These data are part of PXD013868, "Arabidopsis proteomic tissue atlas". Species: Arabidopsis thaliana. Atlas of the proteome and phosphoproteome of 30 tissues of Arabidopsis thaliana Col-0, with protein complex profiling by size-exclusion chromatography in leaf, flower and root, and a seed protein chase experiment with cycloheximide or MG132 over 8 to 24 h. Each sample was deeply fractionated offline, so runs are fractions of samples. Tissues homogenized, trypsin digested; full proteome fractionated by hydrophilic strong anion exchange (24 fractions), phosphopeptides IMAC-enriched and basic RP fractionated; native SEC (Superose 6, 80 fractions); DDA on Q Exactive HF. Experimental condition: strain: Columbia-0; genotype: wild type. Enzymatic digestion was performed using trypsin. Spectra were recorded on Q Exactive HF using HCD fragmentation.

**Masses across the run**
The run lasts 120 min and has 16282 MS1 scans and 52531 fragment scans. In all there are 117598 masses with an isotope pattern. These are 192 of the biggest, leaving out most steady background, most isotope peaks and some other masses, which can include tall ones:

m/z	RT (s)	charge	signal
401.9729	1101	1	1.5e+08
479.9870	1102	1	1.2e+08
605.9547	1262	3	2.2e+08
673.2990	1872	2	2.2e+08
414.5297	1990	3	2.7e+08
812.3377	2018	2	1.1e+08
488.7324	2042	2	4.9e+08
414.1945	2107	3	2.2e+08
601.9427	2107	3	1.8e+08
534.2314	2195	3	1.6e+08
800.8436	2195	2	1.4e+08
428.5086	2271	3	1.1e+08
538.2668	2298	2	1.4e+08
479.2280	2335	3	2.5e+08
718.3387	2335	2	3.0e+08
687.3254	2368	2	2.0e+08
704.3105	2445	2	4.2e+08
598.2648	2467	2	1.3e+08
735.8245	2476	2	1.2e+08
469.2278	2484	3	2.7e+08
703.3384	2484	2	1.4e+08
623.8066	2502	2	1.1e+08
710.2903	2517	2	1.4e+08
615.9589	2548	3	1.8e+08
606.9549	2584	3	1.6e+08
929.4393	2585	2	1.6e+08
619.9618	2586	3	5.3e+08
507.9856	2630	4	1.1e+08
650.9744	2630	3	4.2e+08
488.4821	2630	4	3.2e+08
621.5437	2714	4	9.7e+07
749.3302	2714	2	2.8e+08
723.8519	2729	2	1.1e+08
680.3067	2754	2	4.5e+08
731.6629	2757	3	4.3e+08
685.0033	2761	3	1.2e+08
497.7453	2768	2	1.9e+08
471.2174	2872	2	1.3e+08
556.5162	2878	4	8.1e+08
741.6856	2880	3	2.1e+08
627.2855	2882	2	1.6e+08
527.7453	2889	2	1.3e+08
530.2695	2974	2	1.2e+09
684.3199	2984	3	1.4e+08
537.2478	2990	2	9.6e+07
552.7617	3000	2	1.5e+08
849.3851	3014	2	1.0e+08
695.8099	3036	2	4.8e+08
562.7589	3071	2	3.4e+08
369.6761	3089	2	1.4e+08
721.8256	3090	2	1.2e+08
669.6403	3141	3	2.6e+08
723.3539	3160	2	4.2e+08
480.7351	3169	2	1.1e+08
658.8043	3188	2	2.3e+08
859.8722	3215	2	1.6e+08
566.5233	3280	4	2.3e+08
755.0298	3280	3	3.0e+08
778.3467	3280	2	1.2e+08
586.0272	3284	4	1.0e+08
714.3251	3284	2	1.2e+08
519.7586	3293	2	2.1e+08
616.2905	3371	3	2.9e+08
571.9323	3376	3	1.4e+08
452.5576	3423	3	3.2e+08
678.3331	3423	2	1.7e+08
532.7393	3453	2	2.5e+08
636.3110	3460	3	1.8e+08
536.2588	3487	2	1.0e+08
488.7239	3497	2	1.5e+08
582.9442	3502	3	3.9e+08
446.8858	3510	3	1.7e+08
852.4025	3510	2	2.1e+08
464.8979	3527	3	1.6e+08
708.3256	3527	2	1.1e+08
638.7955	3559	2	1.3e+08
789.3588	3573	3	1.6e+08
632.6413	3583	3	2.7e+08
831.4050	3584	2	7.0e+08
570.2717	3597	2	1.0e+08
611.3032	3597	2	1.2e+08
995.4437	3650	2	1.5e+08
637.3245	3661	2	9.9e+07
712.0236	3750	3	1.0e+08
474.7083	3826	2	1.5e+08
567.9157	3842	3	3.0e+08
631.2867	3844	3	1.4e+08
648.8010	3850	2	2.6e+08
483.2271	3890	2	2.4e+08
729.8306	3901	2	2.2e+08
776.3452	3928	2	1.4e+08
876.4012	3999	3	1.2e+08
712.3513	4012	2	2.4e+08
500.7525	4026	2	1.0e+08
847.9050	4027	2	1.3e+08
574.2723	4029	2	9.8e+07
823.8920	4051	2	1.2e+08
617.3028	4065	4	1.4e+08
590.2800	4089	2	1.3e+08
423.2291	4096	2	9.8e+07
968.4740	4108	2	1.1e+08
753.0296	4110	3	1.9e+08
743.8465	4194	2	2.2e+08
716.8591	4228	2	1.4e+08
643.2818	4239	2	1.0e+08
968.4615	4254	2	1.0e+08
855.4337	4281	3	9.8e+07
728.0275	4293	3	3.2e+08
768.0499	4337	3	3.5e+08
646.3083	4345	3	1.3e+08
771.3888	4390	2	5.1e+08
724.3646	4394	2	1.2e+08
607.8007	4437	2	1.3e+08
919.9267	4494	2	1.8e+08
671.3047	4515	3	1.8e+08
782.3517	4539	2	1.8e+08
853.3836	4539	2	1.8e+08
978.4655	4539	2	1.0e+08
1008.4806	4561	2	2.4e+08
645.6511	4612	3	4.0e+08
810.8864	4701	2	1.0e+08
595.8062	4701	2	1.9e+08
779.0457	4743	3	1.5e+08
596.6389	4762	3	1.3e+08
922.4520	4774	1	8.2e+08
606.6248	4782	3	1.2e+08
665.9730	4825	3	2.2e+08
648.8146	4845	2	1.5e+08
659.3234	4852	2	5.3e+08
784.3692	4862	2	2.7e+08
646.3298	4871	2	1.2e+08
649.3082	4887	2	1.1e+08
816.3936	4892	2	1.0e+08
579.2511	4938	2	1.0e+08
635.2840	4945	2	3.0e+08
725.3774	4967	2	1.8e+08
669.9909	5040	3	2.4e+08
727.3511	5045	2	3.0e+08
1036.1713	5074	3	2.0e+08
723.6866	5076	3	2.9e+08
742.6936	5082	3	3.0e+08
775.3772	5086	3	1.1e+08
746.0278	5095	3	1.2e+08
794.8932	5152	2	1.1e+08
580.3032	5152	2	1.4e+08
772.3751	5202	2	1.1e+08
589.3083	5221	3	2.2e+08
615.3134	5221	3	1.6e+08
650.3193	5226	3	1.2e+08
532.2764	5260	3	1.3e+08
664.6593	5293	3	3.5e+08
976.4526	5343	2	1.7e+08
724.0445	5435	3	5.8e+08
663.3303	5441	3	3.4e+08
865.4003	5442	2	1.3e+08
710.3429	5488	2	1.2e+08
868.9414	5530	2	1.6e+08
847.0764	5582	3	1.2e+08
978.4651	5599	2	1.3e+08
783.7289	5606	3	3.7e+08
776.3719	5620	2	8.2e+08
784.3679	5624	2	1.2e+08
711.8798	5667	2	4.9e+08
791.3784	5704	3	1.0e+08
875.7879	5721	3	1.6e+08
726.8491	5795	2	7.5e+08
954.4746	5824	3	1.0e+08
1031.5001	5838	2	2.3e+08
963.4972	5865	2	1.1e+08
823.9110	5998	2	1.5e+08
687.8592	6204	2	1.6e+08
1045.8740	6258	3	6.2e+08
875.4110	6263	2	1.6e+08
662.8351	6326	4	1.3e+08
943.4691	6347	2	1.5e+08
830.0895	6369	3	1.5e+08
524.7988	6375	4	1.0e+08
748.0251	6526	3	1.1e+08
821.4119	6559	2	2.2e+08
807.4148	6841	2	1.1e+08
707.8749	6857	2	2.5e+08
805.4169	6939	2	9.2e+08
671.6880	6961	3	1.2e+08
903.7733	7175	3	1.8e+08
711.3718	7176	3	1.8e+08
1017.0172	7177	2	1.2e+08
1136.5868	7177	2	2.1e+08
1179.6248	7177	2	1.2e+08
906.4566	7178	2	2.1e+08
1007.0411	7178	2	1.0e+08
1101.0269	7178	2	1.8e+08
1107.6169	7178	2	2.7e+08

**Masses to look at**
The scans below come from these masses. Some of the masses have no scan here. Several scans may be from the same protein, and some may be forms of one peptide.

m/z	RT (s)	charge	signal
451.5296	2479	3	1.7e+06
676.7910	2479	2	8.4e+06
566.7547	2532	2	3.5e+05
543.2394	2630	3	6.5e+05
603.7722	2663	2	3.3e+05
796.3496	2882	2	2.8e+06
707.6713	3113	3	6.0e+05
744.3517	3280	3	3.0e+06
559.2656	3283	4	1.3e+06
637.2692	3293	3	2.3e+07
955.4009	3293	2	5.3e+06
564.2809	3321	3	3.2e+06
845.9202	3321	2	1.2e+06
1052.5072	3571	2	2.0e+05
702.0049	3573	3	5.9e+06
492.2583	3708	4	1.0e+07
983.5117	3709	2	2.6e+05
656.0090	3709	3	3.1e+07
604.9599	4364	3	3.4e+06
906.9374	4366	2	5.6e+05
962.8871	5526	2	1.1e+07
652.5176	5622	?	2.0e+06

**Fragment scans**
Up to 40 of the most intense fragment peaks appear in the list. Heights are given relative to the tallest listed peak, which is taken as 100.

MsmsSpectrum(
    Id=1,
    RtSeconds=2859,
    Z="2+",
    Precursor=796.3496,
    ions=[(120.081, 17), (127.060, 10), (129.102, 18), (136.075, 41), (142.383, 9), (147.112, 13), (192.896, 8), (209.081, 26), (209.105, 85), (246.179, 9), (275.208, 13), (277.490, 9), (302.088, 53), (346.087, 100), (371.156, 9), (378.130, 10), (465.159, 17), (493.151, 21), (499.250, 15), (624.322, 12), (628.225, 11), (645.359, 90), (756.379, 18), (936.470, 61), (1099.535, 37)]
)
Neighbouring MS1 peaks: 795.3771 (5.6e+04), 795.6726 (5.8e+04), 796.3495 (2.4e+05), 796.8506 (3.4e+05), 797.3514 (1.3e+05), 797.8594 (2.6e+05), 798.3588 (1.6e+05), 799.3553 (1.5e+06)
Leading candidate: DDDFYYQPASDKK, 99%
Interpreted peaks: b3 346.087; y6 645.359; y8 936.470; imm. Y 136.075; y9 1099.535; b4 493.151; y1-H2O 129.102; y7-NH3 756.379; imm. F 120.081; a4 465.159; int PASDK 499.250; y1 147.112; y2 275.208; int DDF 378.130; int PASD 371.156

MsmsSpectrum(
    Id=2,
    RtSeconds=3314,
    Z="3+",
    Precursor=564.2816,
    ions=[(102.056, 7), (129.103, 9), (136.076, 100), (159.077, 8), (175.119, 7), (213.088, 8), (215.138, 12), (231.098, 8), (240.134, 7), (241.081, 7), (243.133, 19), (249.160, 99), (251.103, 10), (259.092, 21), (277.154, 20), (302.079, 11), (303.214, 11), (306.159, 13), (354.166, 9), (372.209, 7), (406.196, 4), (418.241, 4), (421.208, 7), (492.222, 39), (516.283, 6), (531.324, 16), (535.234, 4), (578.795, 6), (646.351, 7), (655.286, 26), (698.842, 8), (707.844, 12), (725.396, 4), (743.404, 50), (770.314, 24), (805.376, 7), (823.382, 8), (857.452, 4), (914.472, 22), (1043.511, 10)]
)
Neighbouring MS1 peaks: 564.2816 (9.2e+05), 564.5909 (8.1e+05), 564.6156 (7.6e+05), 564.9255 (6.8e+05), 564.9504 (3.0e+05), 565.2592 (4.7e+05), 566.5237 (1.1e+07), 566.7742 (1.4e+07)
Leading candidate: YIEELEGNPDIDRK, 99%
Interpreted peaks: imm. Y 136.076; a2 249.160; y6 743.404; y8 914.472; int EE 259.092; b2 277.154; int IE 243.133; y4 531.324; int IE-CO 215.138; y12++ 707.844; y2 303.214; y9 1043.511; y1-H2O 129.103; y12-H2O++ 698.842; int PD 213.088; int EE-CO 231.098; y6++ 372.209; int EE-H2O 241.081; imm. E 102.056; y5 646.351; y10++ 578.795; y3 418.241; y6-H2O 725.396; b3 406.196; y7 857.452; b4 535.234

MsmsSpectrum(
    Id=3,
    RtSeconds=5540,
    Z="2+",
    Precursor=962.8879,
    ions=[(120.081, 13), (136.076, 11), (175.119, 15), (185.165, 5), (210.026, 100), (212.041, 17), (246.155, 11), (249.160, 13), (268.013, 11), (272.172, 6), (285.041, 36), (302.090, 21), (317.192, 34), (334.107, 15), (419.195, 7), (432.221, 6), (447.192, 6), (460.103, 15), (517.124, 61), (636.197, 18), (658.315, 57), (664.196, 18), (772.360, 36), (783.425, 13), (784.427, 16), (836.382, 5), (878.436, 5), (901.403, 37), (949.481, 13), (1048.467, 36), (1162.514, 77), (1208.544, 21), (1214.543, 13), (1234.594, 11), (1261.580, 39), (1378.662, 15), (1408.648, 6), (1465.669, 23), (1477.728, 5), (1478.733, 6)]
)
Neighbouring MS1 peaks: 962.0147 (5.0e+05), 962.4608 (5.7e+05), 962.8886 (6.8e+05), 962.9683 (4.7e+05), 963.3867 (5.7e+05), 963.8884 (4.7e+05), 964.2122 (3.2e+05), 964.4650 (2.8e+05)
Leading candidate: no reliable match

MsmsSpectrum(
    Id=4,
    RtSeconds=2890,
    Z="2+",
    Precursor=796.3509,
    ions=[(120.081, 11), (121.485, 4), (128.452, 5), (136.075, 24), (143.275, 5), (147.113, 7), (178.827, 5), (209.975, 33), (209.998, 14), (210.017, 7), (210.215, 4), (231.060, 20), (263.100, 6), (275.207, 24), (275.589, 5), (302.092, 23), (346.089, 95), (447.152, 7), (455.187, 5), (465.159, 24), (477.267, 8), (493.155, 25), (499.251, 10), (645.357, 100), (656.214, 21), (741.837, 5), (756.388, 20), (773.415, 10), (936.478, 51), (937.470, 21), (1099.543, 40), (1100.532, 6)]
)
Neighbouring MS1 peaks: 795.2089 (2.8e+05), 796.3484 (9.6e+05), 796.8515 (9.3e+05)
The same precursor as scan 1. The peaks in common include scan 1's b3, b4, y1, y2, y6, y8 and y9.
Leading candidate: DDDFYYQPASDKK, 99%
Interpreted peaks: y6 645.357; b3 346.089; y8 936.478; y9 1099.543; b4 493.155; imm. Y 136.075; a4 465.159; y2 275.207; b5 656.214; b2 231.060; y7-NH3 756.388; imm. F 120.081; y7 773.415; int PASDK 499.251; y4 477.267; y1 147.113; int DF 263.100

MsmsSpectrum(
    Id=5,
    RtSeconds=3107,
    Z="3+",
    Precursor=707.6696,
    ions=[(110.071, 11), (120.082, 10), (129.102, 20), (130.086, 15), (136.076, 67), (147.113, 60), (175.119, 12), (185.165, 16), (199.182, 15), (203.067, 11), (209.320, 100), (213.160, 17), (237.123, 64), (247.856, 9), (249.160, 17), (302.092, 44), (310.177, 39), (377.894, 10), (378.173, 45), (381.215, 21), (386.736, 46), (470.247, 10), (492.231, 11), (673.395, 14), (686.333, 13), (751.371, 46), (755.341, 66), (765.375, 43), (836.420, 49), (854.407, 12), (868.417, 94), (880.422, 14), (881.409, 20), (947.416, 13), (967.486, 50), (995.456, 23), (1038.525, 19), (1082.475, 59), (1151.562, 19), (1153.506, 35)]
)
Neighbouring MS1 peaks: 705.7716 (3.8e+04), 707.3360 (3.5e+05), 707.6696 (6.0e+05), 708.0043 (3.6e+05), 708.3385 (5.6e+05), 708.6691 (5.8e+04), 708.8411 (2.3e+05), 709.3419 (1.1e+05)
Leading candidate: ILM[+15.9949]EHDIVASDENQQAYK at M+1, 98%
Interpreted peaks: b7 868.417; imm. Y 136.076; b6 755.341; y1 147.113; y9 1082.475; b8 967.486; y6 751.371; b6++ 378.173; y2 310.177; y10 1153.506; y8 995.456; y3 381.215; y1-H2O 129.102; b9 1038.525; int IV 213.160; int IV-CO 185.165; a2 199.182; y1-NH3 130.086; y7 880.422; y16++ 947.416; imm. H 110.071; int SD 203.067

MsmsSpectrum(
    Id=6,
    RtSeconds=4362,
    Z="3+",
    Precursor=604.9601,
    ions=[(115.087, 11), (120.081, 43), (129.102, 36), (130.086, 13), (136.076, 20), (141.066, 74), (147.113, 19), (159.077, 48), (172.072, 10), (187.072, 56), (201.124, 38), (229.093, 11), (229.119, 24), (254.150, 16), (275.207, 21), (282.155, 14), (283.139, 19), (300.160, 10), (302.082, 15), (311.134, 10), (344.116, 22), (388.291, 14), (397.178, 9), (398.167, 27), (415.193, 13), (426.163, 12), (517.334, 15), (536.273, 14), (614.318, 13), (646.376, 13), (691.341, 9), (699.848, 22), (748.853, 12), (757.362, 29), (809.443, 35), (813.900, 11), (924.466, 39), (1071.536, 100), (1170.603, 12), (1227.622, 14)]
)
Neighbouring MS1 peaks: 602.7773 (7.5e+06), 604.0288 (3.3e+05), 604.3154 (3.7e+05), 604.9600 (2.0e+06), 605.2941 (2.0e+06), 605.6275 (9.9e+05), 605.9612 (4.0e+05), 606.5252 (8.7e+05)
Leading candidate: ADLDGNGVFDYEELKK, 99%
Interpreted peaks: y8 1071.536; b2 187.072; a2 159.077; imm. F 120.081; y7 924.466; int DL-CO 201.124; y1-H2O 129.102; y6 809.443; y13++ 757.362; int DL 229.119; y12++ 699.848; y2 275.207; imm. Y 136.076; y1 147.113; y4 517.334; y10 1227.622; y3 388.291; y8++ 536.273; y5 646.376; y1-NH3 130.086; y10++ 614.318; int FDY 426.163; y9 1170.603; y13-NH3++ 748.853; y14++ 813.900; int GNG 229.093; int GN 172.072; y12-NH3++ 691.341

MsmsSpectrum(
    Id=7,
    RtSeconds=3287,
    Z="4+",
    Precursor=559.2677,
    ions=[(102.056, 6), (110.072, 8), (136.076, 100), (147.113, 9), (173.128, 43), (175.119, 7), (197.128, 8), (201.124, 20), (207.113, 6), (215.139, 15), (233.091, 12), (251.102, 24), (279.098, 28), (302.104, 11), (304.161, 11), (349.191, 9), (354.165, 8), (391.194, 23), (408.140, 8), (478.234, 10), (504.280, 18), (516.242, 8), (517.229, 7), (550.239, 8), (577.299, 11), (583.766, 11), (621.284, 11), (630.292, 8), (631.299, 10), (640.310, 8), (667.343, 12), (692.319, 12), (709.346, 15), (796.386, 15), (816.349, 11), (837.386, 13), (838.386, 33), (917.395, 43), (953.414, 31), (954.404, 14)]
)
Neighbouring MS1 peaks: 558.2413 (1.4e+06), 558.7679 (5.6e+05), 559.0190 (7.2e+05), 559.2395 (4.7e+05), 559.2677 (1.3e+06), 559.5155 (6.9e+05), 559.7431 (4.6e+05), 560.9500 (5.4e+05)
Leading candidate: HQIDYVAHDSLPYADSSGAGK at M+3, 55%; or none of these, 45%
Interpreted peaks: imm. Y 136.076; y8 692.319; b10++ 583.766; y7 621.284; b11-H2O++ 631.299; y1 147.113; b11++ 640.310; imm. H 110.072

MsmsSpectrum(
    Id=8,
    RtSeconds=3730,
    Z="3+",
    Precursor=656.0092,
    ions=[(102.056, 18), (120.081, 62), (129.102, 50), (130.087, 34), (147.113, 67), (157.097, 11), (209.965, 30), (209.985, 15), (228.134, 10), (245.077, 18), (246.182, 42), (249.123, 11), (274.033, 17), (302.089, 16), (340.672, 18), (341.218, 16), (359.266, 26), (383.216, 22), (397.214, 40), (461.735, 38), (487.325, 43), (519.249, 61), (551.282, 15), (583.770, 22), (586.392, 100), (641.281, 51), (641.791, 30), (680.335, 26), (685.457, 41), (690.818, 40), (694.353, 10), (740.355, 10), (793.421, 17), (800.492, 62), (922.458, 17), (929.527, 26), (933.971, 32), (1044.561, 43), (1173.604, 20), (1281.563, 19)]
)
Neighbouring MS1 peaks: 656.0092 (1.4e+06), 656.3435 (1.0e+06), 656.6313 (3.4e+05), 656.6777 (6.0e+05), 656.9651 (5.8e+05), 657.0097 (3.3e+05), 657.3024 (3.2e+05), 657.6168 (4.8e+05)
Leading candidate: VGKEHELEDEDVVQIVK, 99%
Interpreted peaks: y5 586.392; y1 147.113; y7 800.492; b9++ 519.249; b11++ 641.281; a2 129.102; y9 1044.561; y4 487.325; y2 246.182; y6 685.457; b7++ 397.214; b12++ 690.818; b8++ 461.735; y1-NH3 130.087; y16++ 933.971; y8 929.527; y3 359.266; b6 680.335; b10++ 583.770; y10 1173.604; b11 1281.563; imm. E 102.056; int ED 245.077; b6++ 340.672; b7 793.421; b8 922.458; int VQI 341.218; b2 157.097; int VQ 228.134; b13++ 740.355

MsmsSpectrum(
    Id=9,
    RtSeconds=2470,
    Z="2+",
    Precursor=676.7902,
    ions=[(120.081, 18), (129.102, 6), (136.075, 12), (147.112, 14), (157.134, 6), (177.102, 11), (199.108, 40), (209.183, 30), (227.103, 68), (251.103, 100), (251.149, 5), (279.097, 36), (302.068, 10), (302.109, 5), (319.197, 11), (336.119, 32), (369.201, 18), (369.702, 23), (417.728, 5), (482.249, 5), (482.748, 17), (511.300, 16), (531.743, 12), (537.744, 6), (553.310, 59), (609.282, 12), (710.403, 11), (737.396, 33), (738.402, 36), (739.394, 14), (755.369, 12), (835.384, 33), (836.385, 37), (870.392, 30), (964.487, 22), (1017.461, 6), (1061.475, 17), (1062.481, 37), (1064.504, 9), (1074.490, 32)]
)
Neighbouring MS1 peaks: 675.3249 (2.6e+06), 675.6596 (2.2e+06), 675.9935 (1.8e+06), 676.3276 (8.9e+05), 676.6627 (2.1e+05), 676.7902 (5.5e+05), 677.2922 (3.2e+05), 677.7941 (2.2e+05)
Leading candidate: DYGFDSDPHATK, 99%
Interpreted peaks: a2 251.103; y5 553.310; b2 279.097; y10 1074.490; b3 336.119; y8 870.392; imm. F 120.081; y1 147.112; y7 755.369; imm. Y 136.075; y3 319.197; y10++ 537.744; y9 1017.461; y1-H2O 129.102

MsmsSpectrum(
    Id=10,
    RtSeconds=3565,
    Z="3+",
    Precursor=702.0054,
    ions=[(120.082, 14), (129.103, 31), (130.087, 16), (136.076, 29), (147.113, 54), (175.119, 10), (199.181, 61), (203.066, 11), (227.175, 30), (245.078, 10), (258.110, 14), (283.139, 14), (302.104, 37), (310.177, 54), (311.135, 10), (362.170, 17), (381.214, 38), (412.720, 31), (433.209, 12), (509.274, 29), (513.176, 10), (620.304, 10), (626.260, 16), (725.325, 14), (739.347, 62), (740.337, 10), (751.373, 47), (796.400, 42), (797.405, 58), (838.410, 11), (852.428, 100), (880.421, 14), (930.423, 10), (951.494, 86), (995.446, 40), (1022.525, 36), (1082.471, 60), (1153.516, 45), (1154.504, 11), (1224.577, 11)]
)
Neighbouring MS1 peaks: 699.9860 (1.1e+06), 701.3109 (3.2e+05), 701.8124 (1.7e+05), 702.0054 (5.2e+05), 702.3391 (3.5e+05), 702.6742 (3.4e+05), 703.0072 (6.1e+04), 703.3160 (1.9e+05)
Leading candidate: ILMEHDIVASDENQQAYK, 99%
Interpreted peaks: b7 852.428; b8 951.494; b6 739.347; a2 199.181; y9 1082.471; y1 147.113; y2 310.177; y6 751.373; y10 1153.516; y8 995.446; y3 381.214; b9 1022.525; y1-H2O 129.103; b2 227.175; y4 509.274; imm. Y 136.076; y1-NH3 130.087; y7 880.421; b13-H2O++ 725.325; int SD 203.066; b11 1224.577; int DE 245.078; y5-NH3 620.304; int MEHD 513.176; y16-H2O++ 930.423

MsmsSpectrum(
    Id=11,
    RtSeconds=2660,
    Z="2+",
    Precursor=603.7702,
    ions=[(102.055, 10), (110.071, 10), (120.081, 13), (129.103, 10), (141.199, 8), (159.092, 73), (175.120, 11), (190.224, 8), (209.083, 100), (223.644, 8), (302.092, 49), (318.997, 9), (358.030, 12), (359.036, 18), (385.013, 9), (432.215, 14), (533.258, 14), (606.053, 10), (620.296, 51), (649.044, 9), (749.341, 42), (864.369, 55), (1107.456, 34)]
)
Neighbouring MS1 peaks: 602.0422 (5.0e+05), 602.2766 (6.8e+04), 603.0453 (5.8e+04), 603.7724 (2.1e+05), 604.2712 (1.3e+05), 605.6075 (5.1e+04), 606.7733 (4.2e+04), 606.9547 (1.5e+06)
Leading candidate: VGWDESTAGER, 99%
Interpreted peaks: imm. W 159.092; y8 864.369; y6 620.296; y7 749.341; y10 1107.456; y4 432.215; y5 533.258; y1 175.120; imm. E 102.055; a2 129.103

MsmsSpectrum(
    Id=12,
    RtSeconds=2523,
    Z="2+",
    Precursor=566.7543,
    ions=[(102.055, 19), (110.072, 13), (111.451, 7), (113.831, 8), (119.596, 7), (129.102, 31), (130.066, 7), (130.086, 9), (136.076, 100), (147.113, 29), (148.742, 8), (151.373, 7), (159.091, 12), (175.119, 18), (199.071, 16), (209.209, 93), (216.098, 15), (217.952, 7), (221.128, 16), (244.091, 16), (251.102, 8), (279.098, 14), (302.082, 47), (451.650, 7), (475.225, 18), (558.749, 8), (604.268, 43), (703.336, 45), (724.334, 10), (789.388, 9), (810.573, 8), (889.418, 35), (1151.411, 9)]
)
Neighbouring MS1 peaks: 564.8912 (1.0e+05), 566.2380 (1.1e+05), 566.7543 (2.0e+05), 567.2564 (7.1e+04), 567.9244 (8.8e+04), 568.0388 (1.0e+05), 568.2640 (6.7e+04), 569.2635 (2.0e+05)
Leading candidate: NEWVENADR, 99%
Interpreted peaks: y6 703.336; y5 604.268; y7 889.418; imm. E 102.055; y1 175.119; y4 475.225; b2 244.091; a2 216.098; imm. W 159.091

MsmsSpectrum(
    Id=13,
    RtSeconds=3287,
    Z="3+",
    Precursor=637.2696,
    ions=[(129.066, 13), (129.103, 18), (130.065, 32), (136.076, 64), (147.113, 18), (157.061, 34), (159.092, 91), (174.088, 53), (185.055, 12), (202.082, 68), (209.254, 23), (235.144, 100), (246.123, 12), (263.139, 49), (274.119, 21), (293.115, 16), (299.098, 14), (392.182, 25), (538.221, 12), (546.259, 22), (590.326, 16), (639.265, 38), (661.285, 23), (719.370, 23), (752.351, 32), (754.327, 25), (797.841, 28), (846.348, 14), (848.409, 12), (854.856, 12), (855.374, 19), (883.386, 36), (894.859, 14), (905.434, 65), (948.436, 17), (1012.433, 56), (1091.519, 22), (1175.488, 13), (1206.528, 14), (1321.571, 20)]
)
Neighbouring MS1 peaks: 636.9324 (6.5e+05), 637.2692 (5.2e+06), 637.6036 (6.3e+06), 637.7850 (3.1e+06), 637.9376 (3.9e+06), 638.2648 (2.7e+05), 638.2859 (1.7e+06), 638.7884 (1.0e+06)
Leading candidate: NSNSWDDWGEENNSKK, 99%
Interpreted peaks: imm. W 159.092; b2 202.082; y8 905.434; a2 174.088; y13++ 797.841; y12++ 754.327; y11++ 661.285; y6 719.370; y9 1091.519; y9++ 546.259; int SW 274.119; y11 1321.571; y1-H2O 129.103; y1 147.113; y5 590.326; y14-NH3++ 846.348; b3-NH3 299.098; y10 1206.528; y14++ 854.856; y7 848.409; b2-NH3 185.055; int SW-CO 246.123
Likely interfering peptide: VYEMLTDM[+15.9949]EK/2 at m/z 637.79, with b2 263.139; b3 392.182; y4 538.221; y5 639.265; y6 752.351; y7 883.386; y8 1012.433

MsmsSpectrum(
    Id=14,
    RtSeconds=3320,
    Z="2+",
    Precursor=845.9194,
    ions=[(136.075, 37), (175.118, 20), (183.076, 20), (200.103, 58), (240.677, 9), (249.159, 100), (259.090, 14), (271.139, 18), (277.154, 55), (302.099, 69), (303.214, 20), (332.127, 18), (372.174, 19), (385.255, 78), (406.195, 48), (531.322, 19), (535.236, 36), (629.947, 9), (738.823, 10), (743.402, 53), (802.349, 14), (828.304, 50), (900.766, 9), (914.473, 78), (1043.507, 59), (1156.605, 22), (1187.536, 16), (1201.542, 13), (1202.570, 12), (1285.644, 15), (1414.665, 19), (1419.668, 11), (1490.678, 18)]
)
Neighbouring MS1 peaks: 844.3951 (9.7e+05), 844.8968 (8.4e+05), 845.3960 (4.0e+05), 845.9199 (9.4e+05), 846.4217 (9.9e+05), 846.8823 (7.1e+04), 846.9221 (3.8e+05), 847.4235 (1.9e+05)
Same neutral mass as scan 2, at another charge and at about the same time. Recurring here: that scan's b2, b3, b4, y2, y4, y6, y8 and y9.
Leading candidate: YIEELEGNPDIDRK, 99%
Interpreted peaks: a2 249.159; y8 914.473; y9 1043.507; b2 277.154; y6 743.402; b3 406.195; imm. Y 136.075; b4 535.236; y10 1156.605; y2 303.214; int IEE 372.174; y12 1414.665; y4 531.322; y11 1285.644; int EE 259.090

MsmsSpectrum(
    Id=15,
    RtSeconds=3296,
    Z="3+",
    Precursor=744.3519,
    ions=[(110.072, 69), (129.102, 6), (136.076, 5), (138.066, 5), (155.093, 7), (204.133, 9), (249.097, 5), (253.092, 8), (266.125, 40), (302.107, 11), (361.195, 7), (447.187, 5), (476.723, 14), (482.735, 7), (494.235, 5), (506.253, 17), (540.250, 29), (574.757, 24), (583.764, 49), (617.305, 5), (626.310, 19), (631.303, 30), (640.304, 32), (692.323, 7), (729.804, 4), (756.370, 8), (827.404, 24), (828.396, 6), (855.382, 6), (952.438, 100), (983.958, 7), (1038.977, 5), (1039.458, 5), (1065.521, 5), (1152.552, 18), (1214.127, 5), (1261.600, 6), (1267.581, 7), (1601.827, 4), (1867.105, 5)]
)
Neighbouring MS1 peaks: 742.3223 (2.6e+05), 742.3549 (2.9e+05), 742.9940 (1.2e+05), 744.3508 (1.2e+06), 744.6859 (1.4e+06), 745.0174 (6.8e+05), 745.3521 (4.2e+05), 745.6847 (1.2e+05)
Leading candidate: HQIDYVAHDSLPYADSSGAGK, 99%
Interpreted peaks: y10 952.438; imm. H 110.072; b10++ 583.764; b2 266.125; b11++ 640.304; b11-H2O++ 631.303; b9++ 540.250; b10-H2O++ 574.757; b7 827.404; y12 1152.552; y6 506.253; y10++ 476.723; y2 204.133; int HD 253.092; b6 756.370; y8 692.323; b8++ 482.735; b3-H2O 361.195; y13 1267.581; y9 855.382; b11-H2O 1261.600; y1-H2O 129.102; b4 494.235; int PYAD 447.187; y11 1065.521; b2-NH3 249.097; y20-NH3++ 1038.977; imm. Y 136.076

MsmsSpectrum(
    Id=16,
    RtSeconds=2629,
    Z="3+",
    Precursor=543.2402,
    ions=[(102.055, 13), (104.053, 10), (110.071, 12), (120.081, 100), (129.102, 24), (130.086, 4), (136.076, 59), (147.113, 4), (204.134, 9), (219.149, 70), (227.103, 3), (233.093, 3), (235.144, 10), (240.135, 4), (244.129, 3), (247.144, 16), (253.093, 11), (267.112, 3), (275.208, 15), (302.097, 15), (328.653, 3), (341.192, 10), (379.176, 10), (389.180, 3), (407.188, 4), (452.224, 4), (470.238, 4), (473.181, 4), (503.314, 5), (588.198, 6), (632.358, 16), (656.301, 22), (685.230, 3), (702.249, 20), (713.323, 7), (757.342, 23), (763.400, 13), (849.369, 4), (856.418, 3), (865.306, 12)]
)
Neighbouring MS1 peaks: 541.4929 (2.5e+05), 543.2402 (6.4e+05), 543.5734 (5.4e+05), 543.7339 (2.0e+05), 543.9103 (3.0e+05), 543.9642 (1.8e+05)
Leading candidate: DHGYDNYMEVEKK, 99%
Interpreted peaks: imm. Y 136.076; y1-H2O 129.102; b6 702.249; y5 632.358; y2 275.208; y6 763.400; imm. E 102.055; b7 865.306; imm. H 110.071; b2 253.093; imm. M 104.053; b5 588.198; y4 503.314; y1 147.113; y1-NH3 130.086; b4 473.181; b6-NH3 685.230

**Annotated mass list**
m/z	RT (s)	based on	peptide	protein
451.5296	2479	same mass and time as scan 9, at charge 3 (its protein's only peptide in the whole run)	DYGFDSDPHATK	AP2-like ethylene-responsive transcription factor SNZ (Q9LQ71) (rests on one peptide)
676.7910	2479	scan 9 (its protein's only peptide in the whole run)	DYGFDSDPHATK	AP2-like ethylene-responsive transcription factor SNZ (Q9LQ71) (rests on one peptide)
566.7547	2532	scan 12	NEWVENADR	CCT1
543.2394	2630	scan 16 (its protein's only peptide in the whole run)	DHGYDNYMEVEKK	hypothetical protein (A0A7G2F7Z0) (rests on one peptide)
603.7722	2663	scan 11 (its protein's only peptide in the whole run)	VGWDESTAGER	ARF8 (or a close relative) (rests on one peptide)
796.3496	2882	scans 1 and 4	DDDFYYQPASDKK	AGD7
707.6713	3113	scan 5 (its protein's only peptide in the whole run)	ILM[+15.9949]EHDIVASDENQQAYK at M+1	CDKF-1 (rests on one peptide)
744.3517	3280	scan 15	HQIDYVAHDSLPYADSSGAGK	CCT1
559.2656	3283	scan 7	HQIDYVAHDSLPYADSSGAGK at M+3 (uncertain)	CCT1, if the peptide is right
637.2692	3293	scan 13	NSNSWDDWGEENNSKK	AGD7
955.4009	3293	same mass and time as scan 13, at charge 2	NSNSWDDWGEENNSKK	AGD7
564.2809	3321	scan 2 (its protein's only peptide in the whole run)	YIEELEGNPDIDRK	Amine oxidase domain-containing protein (A0A654FBA2) (rests on one peptide)
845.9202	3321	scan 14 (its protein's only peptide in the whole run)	YIEELEGNPDIDRK	Amine oxidase domain-containing protein (A0A654FBA2) (rests on one peptide)
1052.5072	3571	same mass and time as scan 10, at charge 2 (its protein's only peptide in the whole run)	ILMEHDIVASDENQQAYK	CDKF-1 (rests on one peptide)
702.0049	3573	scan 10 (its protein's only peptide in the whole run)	ILMEHDIVASDENQQAYK	CDKF-1 (rests on one peptide)
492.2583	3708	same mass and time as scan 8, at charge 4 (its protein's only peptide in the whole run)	VGKEHELEDEDVVQIVK	DRG3 (rests on one peptide)
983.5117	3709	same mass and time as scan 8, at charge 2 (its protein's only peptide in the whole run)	VGKEHELEDEDVVQIVK	DRG3 (rests on one peptide)
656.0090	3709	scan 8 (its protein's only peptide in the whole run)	VGKEHELEDEDVVQIVK	DRG3 (rests on one peptide)
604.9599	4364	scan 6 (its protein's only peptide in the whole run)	ADLDGNGVFDYEELKK	At1g02270 (rests on one peptide)
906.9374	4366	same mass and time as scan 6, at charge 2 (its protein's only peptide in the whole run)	ADLDGNGVFDYEELKK	At1g02270 (rests on one peptide)
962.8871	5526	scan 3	no label	-
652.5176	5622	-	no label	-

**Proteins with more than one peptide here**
- Scans 1, 4 and 13: 2 peptides of ADP-ribosylation factor GTPase-activating protein AGD7 (AGD7, O80925). These scans cover residues 384-399 and 426-438 of its 456 residues.
- Scans 12 and 15: 2 peptides of Choline-phosphate cytidylyltransferase 1 (CCT1, Q9ZV56). These scans cover residues 120-140 and 233-241 of its 332 residues. Scan 7 may belong here too.